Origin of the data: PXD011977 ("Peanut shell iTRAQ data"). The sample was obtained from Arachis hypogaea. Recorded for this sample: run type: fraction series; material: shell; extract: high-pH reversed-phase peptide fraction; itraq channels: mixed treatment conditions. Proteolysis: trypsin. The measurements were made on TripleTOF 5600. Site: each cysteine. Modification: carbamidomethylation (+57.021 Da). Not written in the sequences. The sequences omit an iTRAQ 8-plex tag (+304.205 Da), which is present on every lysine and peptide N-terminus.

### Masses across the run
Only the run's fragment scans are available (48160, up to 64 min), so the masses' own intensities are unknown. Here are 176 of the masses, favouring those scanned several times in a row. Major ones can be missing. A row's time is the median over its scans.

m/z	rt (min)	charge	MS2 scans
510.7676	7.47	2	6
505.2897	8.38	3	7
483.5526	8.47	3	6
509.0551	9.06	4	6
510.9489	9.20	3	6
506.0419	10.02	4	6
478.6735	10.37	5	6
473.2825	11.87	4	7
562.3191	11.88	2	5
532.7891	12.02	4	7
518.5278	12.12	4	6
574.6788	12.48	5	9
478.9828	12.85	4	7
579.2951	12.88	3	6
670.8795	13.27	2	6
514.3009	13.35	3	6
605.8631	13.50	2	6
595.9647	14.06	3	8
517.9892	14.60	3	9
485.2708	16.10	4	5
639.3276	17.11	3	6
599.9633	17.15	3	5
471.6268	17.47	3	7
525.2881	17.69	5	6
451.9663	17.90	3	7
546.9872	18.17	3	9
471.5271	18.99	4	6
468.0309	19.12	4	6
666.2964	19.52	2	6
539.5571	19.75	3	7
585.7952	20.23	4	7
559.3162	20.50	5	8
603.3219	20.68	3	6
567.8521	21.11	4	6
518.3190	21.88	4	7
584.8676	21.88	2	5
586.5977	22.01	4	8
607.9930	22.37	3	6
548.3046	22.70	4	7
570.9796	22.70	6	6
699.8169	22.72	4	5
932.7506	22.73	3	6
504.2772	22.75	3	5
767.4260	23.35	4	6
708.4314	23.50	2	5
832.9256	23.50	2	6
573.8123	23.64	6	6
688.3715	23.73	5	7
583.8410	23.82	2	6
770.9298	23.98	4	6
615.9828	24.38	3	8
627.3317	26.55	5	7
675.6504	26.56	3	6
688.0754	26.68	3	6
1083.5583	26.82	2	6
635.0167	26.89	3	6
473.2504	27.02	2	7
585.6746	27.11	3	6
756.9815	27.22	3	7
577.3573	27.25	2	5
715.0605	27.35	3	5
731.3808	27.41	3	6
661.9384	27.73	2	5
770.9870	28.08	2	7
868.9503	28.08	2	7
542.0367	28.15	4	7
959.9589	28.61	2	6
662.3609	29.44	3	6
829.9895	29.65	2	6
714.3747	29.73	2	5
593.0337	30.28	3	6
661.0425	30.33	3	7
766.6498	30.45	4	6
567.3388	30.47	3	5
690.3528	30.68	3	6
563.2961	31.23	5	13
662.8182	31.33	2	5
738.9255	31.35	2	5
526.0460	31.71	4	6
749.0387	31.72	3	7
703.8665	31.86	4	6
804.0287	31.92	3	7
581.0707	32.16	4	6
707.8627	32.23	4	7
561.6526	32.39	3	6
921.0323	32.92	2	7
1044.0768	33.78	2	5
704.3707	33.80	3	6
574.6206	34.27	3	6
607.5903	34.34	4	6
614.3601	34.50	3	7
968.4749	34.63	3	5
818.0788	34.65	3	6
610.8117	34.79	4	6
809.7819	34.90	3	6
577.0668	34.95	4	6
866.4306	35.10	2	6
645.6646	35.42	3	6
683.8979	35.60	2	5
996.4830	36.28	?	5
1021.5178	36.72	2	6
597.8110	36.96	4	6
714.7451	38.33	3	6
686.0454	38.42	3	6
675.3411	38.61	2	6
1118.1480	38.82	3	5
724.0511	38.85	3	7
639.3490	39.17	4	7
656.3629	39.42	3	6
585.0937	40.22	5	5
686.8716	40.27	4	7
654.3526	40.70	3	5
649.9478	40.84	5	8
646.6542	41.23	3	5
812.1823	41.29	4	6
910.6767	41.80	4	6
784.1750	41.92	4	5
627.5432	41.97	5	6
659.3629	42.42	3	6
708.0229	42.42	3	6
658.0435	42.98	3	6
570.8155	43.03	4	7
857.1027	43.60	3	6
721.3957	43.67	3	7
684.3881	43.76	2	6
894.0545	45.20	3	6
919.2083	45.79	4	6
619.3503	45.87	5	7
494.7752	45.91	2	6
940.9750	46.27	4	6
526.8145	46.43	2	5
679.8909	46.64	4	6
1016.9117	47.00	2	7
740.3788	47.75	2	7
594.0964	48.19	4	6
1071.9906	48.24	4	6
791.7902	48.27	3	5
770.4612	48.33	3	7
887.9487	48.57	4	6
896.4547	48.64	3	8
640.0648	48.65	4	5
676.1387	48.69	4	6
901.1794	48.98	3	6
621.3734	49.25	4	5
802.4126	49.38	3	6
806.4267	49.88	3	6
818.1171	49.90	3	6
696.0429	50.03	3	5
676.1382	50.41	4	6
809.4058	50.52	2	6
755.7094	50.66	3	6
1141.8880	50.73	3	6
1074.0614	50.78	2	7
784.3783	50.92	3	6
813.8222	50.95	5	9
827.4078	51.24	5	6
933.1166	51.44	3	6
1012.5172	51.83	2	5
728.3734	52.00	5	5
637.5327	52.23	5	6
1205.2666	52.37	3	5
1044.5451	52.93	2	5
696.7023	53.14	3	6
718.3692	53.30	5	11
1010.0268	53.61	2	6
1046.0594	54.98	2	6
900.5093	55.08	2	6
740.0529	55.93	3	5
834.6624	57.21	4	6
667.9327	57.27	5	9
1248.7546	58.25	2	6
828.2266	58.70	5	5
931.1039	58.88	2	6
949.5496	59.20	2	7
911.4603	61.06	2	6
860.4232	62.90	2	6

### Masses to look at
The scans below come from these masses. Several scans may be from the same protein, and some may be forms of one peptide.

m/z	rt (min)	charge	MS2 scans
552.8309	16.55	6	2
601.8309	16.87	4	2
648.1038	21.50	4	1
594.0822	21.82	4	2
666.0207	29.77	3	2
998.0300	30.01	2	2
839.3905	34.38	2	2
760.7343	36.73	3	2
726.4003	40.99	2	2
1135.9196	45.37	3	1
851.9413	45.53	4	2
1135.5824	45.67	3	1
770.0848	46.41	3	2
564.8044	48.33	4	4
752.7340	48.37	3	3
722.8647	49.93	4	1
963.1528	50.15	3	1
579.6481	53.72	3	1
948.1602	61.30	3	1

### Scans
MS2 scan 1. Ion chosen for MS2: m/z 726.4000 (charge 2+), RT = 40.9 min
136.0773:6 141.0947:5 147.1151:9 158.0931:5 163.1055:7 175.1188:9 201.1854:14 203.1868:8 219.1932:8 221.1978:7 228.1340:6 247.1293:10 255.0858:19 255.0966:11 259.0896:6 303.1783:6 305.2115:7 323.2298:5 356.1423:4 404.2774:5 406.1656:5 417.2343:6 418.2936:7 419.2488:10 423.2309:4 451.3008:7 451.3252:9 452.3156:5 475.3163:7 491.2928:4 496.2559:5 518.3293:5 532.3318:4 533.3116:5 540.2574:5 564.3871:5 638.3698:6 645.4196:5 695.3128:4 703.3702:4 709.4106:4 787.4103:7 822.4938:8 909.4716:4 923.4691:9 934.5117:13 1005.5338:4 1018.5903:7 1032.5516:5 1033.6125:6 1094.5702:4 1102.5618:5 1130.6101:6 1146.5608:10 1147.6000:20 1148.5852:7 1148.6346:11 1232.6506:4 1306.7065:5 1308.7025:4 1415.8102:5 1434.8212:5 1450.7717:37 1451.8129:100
Possible sequences: {"NVFEEILQR": "very likely, 90%"}
Matched peaks: [(158.0931, "y1-NH3"), (175.1188, "y1"), (303.1783, "y2"), (305.2115, "intact tag"), (419.2488, "b1"), (518.3293, "b2"), (923.4691, "b5"), (934.5117, "y7"), (1451.8129, "precursor")]

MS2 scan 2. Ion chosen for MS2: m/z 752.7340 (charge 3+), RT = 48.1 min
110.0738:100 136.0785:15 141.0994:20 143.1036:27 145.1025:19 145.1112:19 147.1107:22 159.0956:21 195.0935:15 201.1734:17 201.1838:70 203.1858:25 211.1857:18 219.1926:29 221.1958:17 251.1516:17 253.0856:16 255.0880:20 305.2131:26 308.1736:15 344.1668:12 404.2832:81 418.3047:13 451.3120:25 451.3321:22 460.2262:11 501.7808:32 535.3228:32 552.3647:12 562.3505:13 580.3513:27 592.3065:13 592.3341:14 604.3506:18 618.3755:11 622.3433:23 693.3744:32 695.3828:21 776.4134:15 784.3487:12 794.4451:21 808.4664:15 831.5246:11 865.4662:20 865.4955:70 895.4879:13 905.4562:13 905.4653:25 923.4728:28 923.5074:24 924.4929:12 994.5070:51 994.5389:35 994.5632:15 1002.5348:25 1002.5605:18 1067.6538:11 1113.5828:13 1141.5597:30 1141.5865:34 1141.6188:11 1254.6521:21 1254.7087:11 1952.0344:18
Possible sequences: {"VMSATEAFIHGLDEK": "near certain, 99%"}
Matched peaks: [(110.0738, "Imm-H"), (305.2131, "intact tag"), (404.2832, "b1"), (451.3120, "y1"), (501.7808, "y6^2"), (535.3228, "b2"), (562.3505, "y2-H2O"), (580.3513, "y2"), (604.3506, "b3-H2O"), (622.3433, "b3"), (693.3744, "b4"), (695.3828, "y3"), (776.4134, "b5-H2O"), (794.4451, "b5"), (808.4664, "y4"), (865.4955, "y5"), (905.4653, "b6-H2O"), (923.4728, "b6"), (994.5070, "b7"), (1002.5605, "y6"), (1113.5828, "a8"), (1141.5865, "b8"), (1254.6521, "b9")]

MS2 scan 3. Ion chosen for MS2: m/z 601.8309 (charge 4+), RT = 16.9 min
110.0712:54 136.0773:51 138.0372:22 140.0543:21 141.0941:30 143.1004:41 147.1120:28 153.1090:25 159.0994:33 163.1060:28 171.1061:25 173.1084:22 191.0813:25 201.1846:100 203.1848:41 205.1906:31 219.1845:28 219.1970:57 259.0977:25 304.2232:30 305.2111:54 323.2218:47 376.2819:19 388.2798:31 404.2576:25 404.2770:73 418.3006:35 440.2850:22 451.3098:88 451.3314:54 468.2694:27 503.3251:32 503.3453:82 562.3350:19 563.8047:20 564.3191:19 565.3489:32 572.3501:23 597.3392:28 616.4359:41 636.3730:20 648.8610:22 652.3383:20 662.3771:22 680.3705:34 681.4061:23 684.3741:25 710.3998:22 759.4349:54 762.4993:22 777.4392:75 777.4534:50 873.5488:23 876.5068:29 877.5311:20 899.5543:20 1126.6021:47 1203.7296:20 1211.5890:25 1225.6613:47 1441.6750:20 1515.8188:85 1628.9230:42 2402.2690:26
Possible sequences: {"YEIKEEDLPNNK": "toss-up, 60%"}
Matched peaks: [(136.0773, "Imm-Y"), (305.2111, "intact tag"), (440.2850, "a1"), (451.3098, "y1"), (468.2694, "b1"), (597.3392, "precursor-H2O^4"), (636.3730, "b5^2"), (662.3771, "y3-NH3"), (710.3998, "b3"), (759.4349, "y4-NH3"), (1515.8188, "b7"), (1628.9230, "b8")]

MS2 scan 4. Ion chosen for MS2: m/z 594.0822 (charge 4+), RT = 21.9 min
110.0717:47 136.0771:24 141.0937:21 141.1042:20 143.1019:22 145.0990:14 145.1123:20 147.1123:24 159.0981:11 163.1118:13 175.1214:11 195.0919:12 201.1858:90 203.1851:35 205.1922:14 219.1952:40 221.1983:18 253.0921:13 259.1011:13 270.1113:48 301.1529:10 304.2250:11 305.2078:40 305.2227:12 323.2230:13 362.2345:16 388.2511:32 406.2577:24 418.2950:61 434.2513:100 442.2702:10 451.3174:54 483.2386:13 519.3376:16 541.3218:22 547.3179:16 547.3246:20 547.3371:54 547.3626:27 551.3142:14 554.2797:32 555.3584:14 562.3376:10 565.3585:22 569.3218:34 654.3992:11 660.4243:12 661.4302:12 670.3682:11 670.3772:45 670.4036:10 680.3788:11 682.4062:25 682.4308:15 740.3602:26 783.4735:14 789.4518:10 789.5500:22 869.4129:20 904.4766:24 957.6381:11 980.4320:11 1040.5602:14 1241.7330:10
Possible sequences: {"EIIEDIDKEDNK": "near certain, 99%"}
Matched peaks: [(406.2577, "a1"), (434.2513, "b1"), (451.3174, "y1"), (519.3376, "a2"), (547.3371, "b2"), (565.3585, "y2"), (660.4243, "b3"), (670.3682, "y6-NH3^2"), (680.3788, "y3"), (789.4518, "b4"), (904.4766, "b5"), (1241.7330, "y5")]
Apparently also in the isolation window: LHDLQEWAGHNR [z=3] - y4 483.2386, y5 554.2797, b3 670.3772, y6 740.3602, b6 1040.5602

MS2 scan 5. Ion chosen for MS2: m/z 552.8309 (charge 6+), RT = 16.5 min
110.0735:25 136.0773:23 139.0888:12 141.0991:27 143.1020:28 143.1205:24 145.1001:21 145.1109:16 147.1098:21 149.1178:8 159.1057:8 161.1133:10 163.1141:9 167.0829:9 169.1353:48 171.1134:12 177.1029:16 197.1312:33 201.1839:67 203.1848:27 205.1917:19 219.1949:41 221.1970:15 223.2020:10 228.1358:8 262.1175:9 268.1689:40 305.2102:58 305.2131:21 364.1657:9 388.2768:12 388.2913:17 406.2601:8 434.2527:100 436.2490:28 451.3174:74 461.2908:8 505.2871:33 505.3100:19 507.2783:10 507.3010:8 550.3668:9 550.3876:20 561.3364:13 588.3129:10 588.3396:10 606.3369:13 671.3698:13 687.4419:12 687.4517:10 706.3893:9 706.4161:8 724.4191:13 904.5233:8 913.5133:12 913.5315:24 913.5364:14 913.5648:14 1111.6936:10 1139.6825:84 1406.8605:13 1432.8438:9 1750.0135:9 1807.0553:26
Possible sequences: {"EATTKPVAVGFGISKPEHVK": "near certain, 99%"}
Matched peaks: [(110.0735, "Imm-H"), (262.1175, "int. GFG"), (305.2102, "intact tag"), (406.2601, "a1"), (434.2527, "b1"), (451.3174, "y1"), (505.2871, "b2"), (550.3876, "y2"), (561.3364, "b5-H2O^2"), (606.3369, "b3"), (687.4419, "y3"), (913.5364, "y5"), (1111.6936, "a5"), (1139.6825, "b5"), (1750.0135, "y10"), (1807.0553, "y11")]

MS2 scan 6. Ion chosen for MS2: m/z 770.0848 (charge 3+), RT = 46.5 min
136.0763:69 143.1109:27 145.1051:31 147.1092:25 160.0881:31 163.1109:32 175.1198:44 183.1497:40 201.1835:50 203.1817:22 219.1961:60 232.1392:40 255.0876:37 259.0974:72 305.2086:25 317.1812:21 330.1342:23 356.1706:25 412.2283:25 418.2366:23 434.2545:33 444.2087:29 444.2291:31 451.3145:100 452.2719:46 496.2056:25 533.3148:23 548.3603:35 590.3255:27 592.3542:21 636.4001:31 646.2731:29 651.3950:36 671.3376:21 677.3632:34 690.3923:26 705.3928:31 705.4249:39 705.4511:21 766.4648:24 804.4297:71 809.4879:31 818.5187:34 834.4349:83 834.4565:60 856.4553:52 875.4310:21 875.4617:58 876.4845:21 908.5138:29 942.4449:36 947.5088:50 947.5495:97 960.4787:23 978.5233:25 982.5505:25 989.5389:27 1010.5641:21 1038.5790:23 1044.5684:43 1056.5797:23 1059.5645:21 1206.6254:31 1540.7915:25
Possible sequences: {"EVTAELPIYLANSLN(+0.98)SLR": "toss-up, 50%", "EVTAELPIYLAN(+0.98)SLNSLR": "long shot, 5%"}
The peaks do not settle the modification site.
Matched peaks for the first candidate: [(136.0763, "Imm-Y"), (175.1198, "y1"), (434.2545, "b1"), (533.3148, "b2"), (804.4297, "y7"), (834.4565, "b5"), (875.4617, "y8"), (947.5495, "b6"), (1044.5684, "b7")]

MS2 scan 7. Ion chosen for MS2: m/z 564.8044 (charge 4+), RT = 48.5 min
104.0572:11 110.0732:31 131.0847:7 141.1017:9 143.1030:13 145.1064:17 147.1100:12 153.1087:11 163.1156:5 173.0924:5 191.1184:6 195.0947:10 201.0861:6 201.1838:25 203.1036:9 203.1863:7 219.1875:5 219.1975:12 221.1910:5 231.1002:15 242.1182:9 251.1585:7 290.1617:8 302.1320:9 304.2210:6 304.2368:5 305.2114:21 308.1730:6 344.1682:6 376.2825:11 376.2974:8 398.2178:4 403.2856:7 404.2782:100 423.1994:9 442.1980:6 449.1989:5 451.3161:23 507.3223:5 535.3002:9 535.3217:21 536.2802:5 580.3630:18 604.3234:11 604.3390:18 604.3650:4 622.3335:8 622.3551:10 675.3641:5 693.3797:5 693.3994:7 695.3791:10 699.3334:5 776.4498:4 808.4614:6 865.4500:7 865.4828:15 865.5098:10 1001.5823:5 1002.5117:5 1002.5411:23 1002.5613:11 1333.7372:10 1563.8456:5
The same neutral mass as scan 2, at another charge and at about the same time. Recurring here: scan 2's b2, b3, y1, y2, y3, y4, y5 and y6.
Possible sequences: {"VMSATEAFIHGLDEK": "near certain, 99%"}
Matched peaks: [(110.0732, "Imm-H"), (173.0924, "int. AT"), (201.0861, "int. EA"), (302.1320, "int. ATE"), (305.2114, "intact tag"), (308.1730, "int. IHG"), (376.2825, "a1"), (398.2178, "int. FIH"), (404.2782, "b1"), (423.1994, "int. HGLD"), (449.1989, "int. TEAF"), (451.3161, "y1"), (507.3223, "a2"), (535.3217, "b2"), (580.3630, "y2"), (604.3390, "b3-H2O"), (622.3551, "b3"), (693.3994, "b4"), (695.3791, "y3"), (808.4614, "y4"), (865.4828, "y5"), (1002.5613, "y6"), (1333.7372, "y9"), (1563.8456, "y11")]

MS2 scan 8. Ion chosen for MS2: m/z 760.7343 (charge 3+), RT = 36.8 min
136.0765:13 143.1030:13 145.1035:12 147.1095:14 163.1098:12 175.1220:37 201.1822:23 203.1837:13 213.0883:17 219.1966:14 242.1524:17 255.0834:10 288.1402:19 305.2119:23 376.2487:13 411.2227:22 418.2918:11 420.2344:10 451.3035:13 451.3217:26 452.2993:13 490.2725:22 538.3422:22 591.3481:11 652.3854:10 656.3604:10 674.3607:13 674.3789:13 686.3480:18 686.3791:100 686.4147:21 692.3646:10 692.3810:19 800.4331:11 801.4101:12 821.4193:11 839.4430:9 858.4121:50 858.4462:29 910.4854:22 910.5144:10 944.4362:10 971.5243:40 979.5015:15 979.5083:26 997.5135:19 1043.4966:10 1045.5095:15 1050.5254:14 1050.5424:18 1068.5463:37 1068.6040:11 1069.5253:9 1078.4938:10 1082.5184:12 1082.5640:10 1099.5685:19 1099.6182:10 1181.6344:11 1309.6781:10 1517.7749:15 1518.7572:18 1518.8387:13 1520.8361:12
Possible sequences: {"ANTTFASAIQIGDPVSIDR": "near certain, 99%"}
Matched peaks: [(175.1220, "y1"), (305.2119, "intact tag"), (376.2487, "b1"), (591.3481, "b3"), (674.3789, "b4-H2O"), (686.3791, "y6"), (692.3810, "b4"), (801.4101, "y7"), (839.4430, "b5"), (858.4462, "y8"), (910.4854, "b6"), (971.5243, "y9"), (979.5083, "b7-H2O"), (997.5135, "b7"), (1050.5424, "b8-H2O"), (1068.5463, "b8"), (1082.5640, "y10-NH3"), (1099.5685, "y10"), (1181.6344, "b9"), (1309.6781, "b10")]

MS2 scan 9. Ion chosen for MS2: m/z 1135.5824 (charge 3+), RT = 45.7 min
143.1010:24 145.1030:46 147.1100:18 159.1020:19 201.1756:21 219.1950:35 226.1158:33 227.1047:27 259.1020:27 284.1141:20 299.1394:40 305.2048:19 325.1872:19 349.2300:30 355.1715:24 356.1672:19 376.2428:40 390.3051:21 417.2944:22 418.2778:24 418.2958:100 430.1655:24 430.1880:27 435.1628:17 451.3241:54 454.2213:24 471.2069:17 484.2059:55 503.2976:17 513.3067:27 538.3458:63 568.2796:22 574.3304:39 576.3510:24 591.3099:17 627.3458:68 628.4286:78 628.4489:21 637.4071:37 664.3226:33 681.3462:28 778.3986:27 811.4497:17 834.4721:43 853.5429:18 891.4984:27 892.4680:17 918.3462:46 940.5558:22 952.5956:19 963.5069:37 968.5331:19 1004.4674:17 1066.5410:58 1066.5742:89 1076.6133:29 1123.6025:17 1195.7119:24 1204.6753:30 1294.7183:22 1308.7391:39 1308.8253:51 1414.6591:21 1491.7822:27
Possible sequences: {"LPLPQVENLPEGAESTMDIPSNMVSK": "very likely, 90%"}
Matched peaks: [(325.1872, "int. PQV"), (390.3051, "a1"), (418.2958, "b1"), (451.3241, "y1"), (538.3458, "y2"), (628.4286, "b3"), (637.4071, "y3"), (853.5429, "b5"), (952.5956, "b6"), (1066.5742, "y7"), (1195.7119, "b8"), (1294.7183, "y9")]

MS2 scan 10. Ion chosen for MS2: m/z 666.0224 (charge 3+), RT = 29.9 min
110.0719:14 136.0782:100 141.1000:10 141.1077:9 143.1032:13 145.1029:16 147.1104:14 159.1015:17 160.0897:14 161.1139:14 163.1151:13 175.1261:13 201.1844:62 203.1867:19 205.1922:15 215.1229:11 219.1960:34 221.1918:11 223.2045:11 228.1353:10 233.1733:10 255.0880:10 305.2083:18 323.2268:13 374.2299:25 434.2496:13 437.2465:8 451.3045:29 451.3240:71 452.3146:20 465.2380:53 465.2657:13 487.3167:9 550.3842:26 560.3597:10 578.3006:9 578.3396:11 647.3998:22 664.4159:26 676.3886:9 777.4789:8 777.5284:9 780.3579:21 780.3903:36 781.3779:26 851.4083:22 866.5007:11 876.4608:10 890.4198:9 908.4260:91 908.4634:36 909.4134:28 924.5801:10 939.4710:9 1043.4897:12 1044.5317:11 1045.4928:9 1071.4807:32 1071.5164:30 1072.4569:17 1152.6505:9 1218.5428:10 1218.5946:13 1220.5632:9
Possible sequences: {"CISDAGYFINVK as its M+1 isotope": "near certain, 99%"}
Matched peaks: [(136.0782, "Imm-Y"), (437.2465, "a1"), (451.3240, "y1"), (465.2380, "b1"), (550.3842, "y2"), (578.3396, "b2"), (647.3998, "y3-NH3"), (777.5284, "y4"), (780.3903, "b4"), (851.4083, "b5"), (890.4198, "b6-H2O"), (908.4634, "b6"), (924.5801, "y5"), (1071.5164, "b7"), (1218.5946, "b8")]

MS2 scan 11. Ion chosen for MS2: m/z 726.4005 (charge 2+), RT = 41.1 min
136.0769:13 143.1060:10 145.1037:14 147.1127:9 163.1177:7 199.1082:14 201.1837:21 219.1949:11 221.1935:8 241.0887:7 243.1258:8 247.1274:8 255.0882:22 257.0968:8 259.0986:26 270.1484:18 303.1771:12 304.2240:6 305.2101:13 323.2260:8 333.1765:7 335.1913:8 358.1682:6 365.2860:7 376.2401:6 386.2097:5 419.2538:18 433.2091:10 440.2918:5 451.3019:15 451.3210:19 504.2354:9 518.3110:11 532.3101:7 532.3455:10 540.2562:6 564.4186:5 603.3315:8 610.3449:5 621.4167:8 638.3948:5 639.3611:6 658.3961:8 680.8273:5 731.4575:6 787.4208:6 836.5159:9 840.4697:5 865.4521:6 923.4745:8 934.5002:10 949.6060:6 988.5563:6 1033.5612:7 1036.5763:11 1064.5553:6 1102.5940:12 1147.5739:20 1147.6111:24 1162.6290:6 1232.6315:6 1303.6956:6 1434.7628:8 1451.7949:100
Same precursor as scan 1 and at about the same time. The peaks in common include scan 1's b1, b5, y2 and y7.
Possible sequences: {"NVFEEILQR": "very likely, 90%"}
Matched peaks: [(303.1771, "y2"), (305.2101, "intact tag"), (419.2538, "b1"), (658.3961, "y5"), (787.4208, "y6"), (923.4745, "b5"), (934.5002, "y7"), (1033.5612, "y8"), (1036.5763, "b6")]

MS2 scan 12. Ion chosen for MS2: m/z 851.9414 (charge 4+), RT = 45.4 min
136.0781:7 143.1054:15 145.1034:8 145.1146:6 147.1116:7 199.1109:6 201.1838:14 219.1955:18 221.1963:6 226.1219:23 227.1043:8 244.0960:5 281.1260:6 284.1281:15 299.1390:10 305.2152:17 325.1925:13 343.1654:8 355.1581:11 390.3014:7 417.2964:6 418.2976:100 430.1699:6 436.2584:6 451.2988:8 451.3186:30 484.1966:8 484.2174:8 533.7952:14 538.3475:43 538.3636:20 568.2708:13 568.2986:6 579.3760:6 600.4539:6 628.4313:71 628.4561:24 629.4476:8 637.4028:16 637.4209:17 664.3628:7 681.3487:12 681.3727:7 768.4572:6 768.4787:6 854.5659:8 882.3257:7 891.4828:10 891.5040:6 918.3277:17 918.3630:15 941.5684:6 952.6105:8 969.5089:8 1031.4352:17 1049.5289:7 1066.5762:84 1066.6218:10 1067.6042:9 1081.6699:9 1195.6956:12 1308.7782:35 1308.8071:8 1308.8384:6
Same neutral mass as scan 9, at another charge and at about the same time. Recurring here: scan 9's b1, b3, b6, b8, y1, y2, y3 and y7.
Possible sequences: {"LPLPQVENLPEGAESTMDIPSNMVSK": "very likely, 90%"}
Matched peaks: [(227.1043, "int. PE"), (355.1581, "int. PEGA"), (390.3014, "a1"), (418.2976, "b1"), (451.3186, "y1"), (533.7952, "y7^2"), (538.3475, "y2"), (568.2708, "int. PQVEN"), (628.4313, "b3"), (637.4209, "y3"), (664.3628, "int. PLPQVE"), (768.4572, "y4"), (952.6105, "b6"), (1066.5762, "y7"), (1195.6956, "b8"), (1308.7782, "b9")]

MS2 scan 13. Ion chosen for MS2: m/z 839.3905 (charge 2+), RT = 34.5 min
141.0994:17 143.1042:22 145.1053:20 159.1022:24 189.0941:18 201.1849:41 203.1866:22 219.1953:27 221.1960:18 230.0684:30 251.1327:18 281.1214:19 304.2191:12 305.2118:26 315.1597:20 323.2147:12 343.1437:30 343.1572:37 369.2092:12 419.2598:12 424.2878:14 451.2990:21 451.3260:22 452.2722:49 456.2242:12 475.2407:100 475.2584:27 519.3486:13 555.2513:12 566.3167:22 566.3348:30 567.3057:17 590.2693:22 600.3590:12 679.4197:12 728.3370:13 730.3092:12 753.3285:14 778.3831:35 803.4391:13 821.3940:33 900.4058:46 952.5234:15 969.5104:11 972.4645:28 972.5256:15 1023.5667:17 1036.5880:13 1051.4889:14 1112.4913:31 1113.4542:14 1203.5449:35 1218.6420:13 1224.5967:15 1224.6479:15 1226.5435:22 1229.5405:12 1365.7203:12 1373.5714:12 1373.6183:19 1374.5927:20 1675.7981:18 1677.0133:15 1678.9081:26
Possible sequences: {"FNPDFYN(+0.98)WNR": "near certain, 99%"}
Matched peaks: [(305.2118, "intact tag"), (424.2878, "a1"), (452.2722, "b1"), (475.2407, "y3"), (566.3167, "b2"), (590.2693, "y4"), (753.3285, "y5"), (900.4058, "y6"), (1112.4913, "y8"), (1203.5449, "b7"), (1226.5435, "y9")]

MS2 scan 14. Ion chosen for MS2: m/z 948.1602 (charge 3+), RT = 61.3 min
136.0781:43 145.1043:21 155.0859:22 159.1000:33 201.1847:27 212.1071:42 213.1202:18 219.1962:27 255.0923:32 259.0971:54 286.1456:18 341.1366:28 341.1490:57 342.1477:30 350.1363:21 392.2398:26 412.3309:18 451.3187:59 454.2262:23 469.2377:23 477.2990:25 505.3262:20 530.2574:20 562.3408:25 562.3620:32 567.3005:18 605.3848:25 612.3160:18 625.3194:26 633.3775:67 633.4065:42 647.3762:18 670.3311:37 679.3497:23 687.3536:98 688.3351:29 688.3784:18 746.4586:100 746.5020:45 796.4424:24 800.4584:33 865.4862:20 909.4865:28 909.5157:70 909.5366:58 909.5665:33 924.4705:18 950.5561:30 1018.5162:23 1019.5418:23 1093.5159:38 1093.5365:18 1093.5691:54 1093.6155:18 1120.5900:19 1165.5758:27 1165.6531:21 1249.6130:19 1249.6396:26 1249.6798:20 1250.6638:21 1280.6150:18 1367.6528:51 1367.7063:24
Possible sequences: {"SLGALYPNEIISDFAFLPFGGGPR": "very likely, 90%"}
Matched peaks: [(136.0781, "Imm-Y"), (392.2398, "b1"), (454.2262, "int. PNEI"), (505.3262, "b2"), (562.3408, "b3"), (605.3848, "a4"), (633.3775, "b4"), (670.3311, "y7-NH3"), (687.3536, "y7"), (746.4586, "b5"), (909.5366, "b6"), (1018.5162, "y10"), (1249.6798, "b9"), (1280.6150, "y12"), (1367.6528, "y13")]

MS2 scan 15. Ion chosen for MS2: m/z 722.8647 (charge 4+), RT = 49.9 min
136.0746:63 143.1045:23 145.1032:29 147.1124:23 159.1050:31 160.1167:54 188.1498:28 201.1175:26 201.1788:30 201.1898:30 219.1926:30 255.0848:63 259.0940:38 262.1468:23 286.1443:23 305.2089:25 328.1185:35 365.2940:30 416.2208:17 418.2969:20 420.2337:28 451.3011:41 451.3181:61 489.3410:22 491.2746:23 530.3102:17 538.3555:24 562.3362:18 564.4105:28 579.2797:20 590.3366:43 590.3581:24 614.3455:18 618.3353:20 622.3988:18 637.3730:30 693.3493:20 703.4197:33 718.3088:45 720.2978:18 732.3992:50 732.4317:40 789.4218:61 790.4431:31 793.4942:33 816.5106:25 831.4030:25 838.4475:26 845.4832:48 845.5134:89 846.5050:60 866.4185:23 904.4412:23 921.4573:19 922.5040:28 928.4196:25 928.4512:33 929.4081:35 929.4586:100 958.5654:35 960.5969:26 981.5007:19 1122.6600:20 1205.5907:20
Possible sequences: {"DAVILGSTNPDDWPVVDPLPSYGR as its M+1 isotope": "toss-up, 55%", "DAVILGSTN(+0.98)PDDWPVVDPLPSYGR": "long shot, 30%"}
The 1 Da shift has two readings: isotope or deamidation.
Matched peaks for the first candidate: [(136.0746, "Imm-Y"), (305.2089, "intact tag"), (420.2337, "b1"), (491.2746, "b2"), (562.3362, "a3"), (579.2797, "y5"), (590.3366, "b3"), (693.3493, "y12^2"), (703.4197, "b4"), (789.4218, "y7"), (816.5106, "b5"), (904.4412, "y8")]

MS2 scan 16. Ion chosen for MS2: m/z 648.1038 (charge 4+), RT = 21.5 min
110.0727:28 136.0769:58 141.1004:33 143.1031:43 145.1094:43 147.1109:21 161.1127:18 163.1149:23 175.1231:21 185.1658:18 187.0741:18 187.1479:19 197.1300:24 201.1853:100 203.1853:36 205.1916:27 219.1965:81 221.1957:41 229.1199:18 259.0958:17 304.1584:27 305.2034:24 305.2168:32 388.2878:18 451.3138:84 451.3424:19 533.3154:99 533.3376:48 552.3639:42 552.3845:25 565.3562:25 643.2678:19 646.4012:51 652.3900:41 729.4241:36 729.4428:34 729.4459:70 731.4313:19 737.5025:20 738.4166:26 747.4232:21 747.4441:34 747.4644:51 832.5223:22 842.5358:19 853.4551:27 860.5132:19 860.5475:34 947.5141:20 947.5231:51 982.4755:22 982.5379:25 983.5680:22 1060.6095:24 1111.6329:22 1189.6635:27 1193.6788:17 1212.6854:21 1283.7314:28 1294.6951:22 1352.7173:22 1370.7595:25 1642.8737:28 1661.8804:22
Possible sequences: {"KMDQTASFSGYLSNK": "near certain, 99%"}
Matched peaks: [(136.0769, "Imm-Y"), (451.3138, "y1"), (565.3562, "y2"), (652.3900, "y3"), (737.5025, "b1"), (747.4644, "y4-H2O"), (983.5680, "b3"), (1111.6329, "b4"), (1212.6854, "b5"), (1283.7314, "b6"), (1352.7173, "b7-H2O"), (1370.7595, "b7"), (1661.8804, "b10")]

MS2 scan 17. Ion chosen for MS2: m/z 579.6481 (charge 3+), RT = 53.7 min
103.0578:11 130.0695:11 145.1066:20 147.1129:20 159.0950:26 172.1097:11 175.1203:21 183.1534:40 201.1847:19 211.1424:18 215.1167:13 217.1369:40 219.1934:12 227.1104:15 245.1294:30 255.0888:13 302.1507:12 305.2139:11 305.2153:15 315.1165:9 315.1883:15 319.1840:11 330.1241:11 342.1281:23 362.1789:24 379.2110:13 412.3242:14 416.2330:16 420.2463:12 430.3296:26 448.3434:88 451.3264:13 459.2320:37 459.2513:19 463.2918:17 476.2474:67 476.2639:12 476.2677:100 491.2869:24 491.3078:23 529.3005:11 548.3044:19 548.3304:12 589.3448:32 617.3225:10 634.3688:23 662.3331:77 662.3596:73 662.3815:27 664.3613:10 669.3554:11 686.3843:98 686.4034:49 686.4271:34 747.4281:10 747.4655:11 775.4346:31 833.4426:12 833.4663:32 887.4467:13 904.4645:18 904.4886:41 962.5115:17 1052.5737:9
Possible sequences: {"WGNIEFPLPFGR": "near certain, 99%"}
Matched peaks: [(175.1203, "y1"), (215.1167, "y2-NH3"), (302.1507, "int. PFG"), (305.2139, "intact tag"), (362.1789, "y3-NH3"), (379.2110, "y3"), (459.2320, "y4-NH3"), (463.2918, "a1"), (476.2639, "y4"), (491.2869, "b1"), (529.3005, "y9-H2O^2"), (548.3044, "b2"), (589.3448, "y5"), (634.3688, "a3"), (662.3596, "b3"), (686.4034, "y6"), (775.4346, "b4"), (833.4663, "y7"), (887.4467, "b5-NH3"), (904.4886, "b5"), (962.5115, "y8")]

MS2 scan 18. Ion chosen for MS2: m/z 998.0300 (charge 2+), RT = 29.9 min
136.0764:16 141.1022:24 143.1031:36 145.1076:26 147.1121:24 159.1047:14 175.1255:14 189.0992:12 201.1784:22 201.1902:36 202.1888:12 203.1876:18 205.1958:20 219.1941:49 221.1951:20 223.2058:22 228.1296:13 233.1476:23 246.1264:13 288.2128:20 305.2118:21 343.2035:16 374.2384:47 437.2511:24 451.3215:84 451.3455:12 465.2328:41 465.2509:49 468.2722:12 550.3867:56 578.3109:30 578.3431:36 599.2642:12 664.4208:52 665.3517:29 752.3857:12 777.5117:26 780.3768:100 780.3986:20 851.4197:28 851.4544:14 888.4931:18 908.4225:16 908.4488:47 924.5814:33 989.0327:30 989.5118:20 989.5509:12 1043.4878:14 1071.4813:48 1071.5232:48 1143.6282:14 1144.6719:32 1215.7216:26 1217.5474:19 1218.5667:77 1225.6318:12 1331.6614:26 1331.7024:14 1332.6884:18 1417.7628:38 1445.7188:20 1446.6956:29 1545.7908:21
Possible sequences: {"CISDAGYFINVK": "near certain, 99%"}
Matched peaks: [(136.0764, "Imm-Y"), (305.2118, "intact tag"), (437.2511, "a1"), (451.3215, "y1"), (465.2509, "b1"), (550.3867, "y2"), (664.4208, "y3"), (665.3517, "b3"), (777.5117, "y4"), (780.3768, "b4"), (851.4197, "b5"), (908.4488, "b6"), (924.5814, "y5"), (989.0327, "precursor-H2O^2"), (989.5509, "precursor-NH3^2"), (1071.5232, "b7"), (1144.6719, "y7"), (1215.7216, "y8"), (1218.5667, "b8"), (1331.6614, "b9"), (1417.7628, "y10"), (1445.7188, "b10")]

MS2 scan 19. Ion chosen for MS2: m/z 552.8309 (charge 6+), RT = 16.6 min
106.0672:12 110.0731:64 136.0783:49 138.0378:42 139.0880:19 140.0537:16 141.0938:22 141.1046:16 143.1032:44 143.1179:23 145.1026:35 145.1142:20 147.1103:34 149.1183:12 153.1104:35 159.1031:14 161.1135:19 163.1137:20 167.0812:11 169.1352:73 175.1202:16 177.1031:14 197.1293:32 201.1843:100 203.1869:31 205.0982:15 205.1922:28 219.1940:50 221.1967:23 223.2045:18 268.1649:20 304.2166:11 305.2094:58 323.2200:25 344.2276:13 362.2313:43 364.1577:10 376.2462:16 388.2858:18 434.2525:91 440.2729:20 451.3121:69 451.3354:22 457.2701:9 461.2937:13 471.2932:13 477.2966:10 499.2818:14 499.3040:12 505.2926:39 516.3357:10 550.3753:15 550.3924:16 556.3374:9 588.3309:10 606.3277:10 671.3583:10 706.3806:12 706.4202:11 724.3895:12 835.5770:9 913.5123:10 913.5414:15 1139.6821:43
Same precursor as scan 5 and at about the same time. The peaks in common include scan 5's b1, b2, b5, y1, y2 and y5.
Possible sequences: {"EATTKPVAVGFGISKPEHVK": "very likely, 90%"}
Matched peaks: [(110.0731, "Imm-H"), (268.1649, "int. PVA"), (305.2094, "intact tag"), (344.2276, "y3^2"), (364.1577, "int. PEH"), (434.2525, "b1"), (451.3121, "y1"), (457.2701, "y5^2"), (477.2966, "a2"), (505.2926, "b2"), (550.3924, "y2"), (588.3309, "b3-H2O"), (913.5414, "y5"), (1139.6821, "b5")]

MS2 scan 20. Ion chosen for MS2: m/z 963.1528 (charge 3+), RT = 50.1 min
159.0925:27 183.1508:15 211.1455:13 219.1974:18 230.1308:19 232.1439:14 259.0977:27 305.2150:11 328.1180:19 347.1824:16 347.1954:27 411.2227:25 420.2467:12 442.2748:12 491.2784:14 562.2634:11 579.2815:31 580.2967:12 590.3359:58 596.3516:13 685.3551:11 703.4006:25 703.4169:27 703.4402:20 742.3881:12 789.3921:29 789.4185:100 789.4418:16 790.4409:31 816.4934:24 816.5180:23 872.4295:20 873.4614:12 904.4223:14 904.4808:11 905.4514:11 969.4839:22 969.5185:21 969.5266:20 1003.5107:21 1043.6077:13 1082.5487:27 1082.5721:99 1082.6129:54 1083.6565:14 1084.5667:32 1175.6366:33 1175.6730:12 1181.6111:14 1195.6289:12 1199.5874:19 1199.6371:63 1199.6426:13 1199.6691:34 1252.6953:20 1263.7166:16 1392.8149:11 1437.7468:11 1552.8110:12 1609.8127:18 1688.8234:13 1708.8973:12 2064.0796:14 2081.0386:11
Possible sequences: {"DAVILGSTNPDDWPVVDPLPSYGR": "very likely, 90%"}
Matched peaks: [(159.0925, "Imm-W"), (232.1439, "y2"), (305.2150, "intact tag"), (411.2227, "int. PVVD"), (420.2467, "b1"), (491.2784, "b2"), (562.2634, "y5-NH3"), (579.2815, "y5"), (590.3359, "b3"), (703.4402, "b4"), (789.4185, "y7"), (816.5180, "b5"), (1003.5107, "y9"), (1043.6077, "b8-H2O"), (1084.5667, "y10-H2O"), (1175.6730, "b9"), (1181.6111, "y11-H2O"), (1199.6426, "y11"), (1688.8234, "b13"), (2081.0386, "b17-H2O")]
Apparently also in the isolation window: HAGDLGNIVANADGVAEATIVDNQIPLSGPNSVVGR [z=4] - b4 685.3551, b10 1252.6953, b13 1552.8110, b15 1708.8973

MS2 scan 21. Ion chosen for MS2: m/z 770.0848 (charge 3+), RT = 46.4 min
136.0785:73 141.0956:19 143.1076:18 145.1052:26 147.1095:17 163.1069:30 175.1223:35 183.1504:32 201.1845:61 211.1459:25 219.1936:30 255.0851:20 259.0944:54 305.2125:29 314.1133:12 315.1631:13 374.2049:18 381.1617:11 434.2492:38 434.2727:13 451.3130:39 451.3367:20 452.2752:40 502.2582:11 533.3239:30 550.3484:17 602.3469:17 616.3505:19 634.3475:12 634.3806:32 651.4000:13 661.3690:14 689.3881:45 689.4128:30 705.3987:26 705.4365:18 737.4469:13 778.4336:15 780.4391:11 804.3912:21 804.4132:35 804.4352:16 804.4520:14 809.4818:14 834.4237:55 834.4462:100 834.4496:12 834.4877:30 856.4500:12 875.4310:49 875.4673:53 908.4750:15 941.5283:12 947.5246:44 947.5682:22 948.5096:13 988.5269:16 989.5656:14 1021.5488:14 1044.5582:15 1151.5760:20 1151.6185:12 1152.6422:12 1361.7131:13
Possible sequences: {"EVTAELPIYLAN(+0.98)SLNSLR": "near certain, 98%"}
Matched peaks: [(136.0785, "Imm-Y"), (175.1223, "y1"), (305.2125, "intact tag"), (315.1631, "int. SLN"), (374.2049, "int. PIY"), (434.2492, "b1"), (533.3239, "b2"), (602.3469, "y5"), (616.3505, "b3-H2O"), (634.3806, "b3"), (689.3881, "y6"), (705.3987, "b4"), (804.4132, "y7"), (834.4496, "b5"), (875.4673, "y8"), (947.5246, "b6"), (988.5269, "y9"), (1151.6185, "y10"), (1361.7131, "y12")]

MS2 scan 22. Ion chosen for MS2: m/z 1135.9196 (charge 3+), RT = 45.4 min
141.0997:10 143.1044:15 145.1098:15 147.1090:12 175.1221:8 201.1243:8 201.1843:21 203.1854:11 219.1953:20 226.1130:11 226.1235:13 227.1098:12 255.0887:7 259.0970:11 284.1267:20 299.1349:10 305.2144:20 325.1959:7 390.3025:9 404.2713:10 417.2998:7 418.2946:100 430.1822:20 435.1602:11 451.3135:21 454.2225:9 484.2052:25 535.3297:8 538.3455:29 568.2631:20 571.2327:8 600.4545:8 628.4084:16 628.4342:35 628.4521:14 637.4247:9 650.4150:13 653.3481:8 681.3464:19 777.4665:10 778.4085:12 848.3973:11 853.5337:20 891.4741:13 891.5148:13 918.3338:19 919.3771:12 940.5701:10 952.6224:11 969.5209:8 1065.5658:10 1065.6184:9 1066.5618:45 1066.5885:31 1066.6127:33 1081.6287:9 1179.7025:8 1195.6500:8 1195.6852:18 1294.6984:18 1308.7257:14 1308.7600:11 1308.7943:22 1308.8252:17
Possible sequences: {"LPLPQVENLPEGAESTMDIPSNMVSK as its M+1 isotope": "very likely, 90%"}
Matched peaks: [(299.1349, "int. PSN"), (305.2144, "intact tag"), (390.3025, "a1"), (418.2946, "b1"), (451.3135, "y1"), (484.2052, "int. PEGAE"), (538.3455, "y2"), (571.2327, "int. PEGAES"), (628.4342, "b3"), (637.4247, "y3"), (853.5337, "b5"), (952.6224, "b6"), (969.5209, "y6"), (1066.5885, "y7"), (1195.6852, "b8"), (1294.6984, "y9"), (1308.7943, "b9")]

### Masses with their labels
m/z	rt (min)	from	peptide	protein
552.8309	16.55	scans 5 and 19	EATTKPVAVGFGISKPEHVK	Uncharacterized protein (A0A444YGL9)
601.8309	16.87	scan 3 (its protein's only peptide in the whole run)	YEIKEEDLPNNK (uncertain)	glutathione transferase (A0A444Y2H7), if the peptide is right (rests on one peptide)
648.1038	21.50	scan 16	KMDQTASFSGYLSNK	Pectin acetylesterase (A0A445ETU5)
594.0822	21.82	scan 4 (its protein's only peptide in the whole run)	EIIEDIDKEDNK	Bet v I/Major latex protein domain-containing protein (A0A445BN93) (rests on one peptide)
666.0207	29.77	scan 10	CISDAGYFINVK as its M+1 isotope	Pectin acetylesterase (A0A445ETU5)
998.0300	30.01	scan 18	CISDAGYFINVK	Pectin acetylesterase (A0A445ETU5)
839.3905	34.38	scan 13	FNPDFYN(+0.98)WNR	Pectin acetylesterase (A0A445ETU5)
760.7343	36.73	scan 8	ANTTFASAIQIGDPVSIDR	threonine synthase (A0A444Y8N8)
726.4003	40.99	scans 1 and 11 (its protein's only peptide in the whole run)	NVFEEILQR	Uncharacterized protein (A0A444YMN5) (rests on one peptide)
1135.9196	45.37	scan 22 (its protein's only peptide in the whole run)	LPLPQVENLPEGAESTMDIPSNMVSK as its M+1 isotope	Glycosyltransferase (A0A444WZ78) (rests on one peptide)
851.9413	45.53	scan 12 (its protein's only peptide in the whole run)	LPLPQVENLPEGAESTMDIPSNMVSK	Glycosyltransferase (A0A444WZ78) (rests on one peptide)
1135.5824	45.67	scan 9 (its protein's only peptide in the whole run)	LPLPQVENLPEGAESTMDIPSNMVSK	Glycosyltransferase (A0A444WZ78) (rests on one peptide)
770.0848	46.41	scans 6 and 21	EVTAELPIYLAN(+0.98)SLNSLR	threonine synthase (A0A444Y8N8)
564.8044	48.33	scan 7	VMSATEAFIHGLDEK	ATP citrate synthase (A0A445D8E6)
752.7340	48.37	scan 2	VMSATEAFIHGLDEK	ATP citrate synthase (A0A445D8E6)
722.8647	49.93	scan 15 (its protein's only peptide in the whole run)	DAVILGSTNPDDWPVVDPLPSYGR as its M+1 isotope (uncertain)	Pectate lyase superfamily protein domain-containing protein (A0A444YJ72) (rests on one peptide)
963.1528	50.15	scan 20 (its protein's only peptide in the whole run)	DAVILGSTNPDDWPVVDPLPSYGR	Pectate lyase superfamily protein domain-containing protein (A0A444YJ72) (rests on one peptide)
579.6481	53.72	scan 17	WGNIEFPLPFGR	a variant or close relative of ATP citrate synthase (A0A445D8E6)
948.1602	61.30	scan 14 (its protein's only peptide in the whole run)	SLGALYPNEIISDFAFLPFGGGPR	Cytochrome P450 (A0A445D6T9) (rests on one peptide)

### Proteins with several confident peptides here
- Scans 2, 7 and 17: 2 peptides of ATP citrate synthase (Ahy_A05g025243, A0A445D8E6) or of its close relatives.
- Scans 8 and 21: 2 peptides of threonine synthase (Ahy_B08g094345, A0A444Y8N8). These scans cover residues 282-299 and 381-399 of its 518 residues. Scan 6 may belong here too.
- Scans 10, 13, 16 and 18: 3 peptides of Pectin acetylesterase (Ahy_A01g003776, A0A445ETU5). These scans cover residues 160-174, 177-186 and 267-278 of its 466 residues.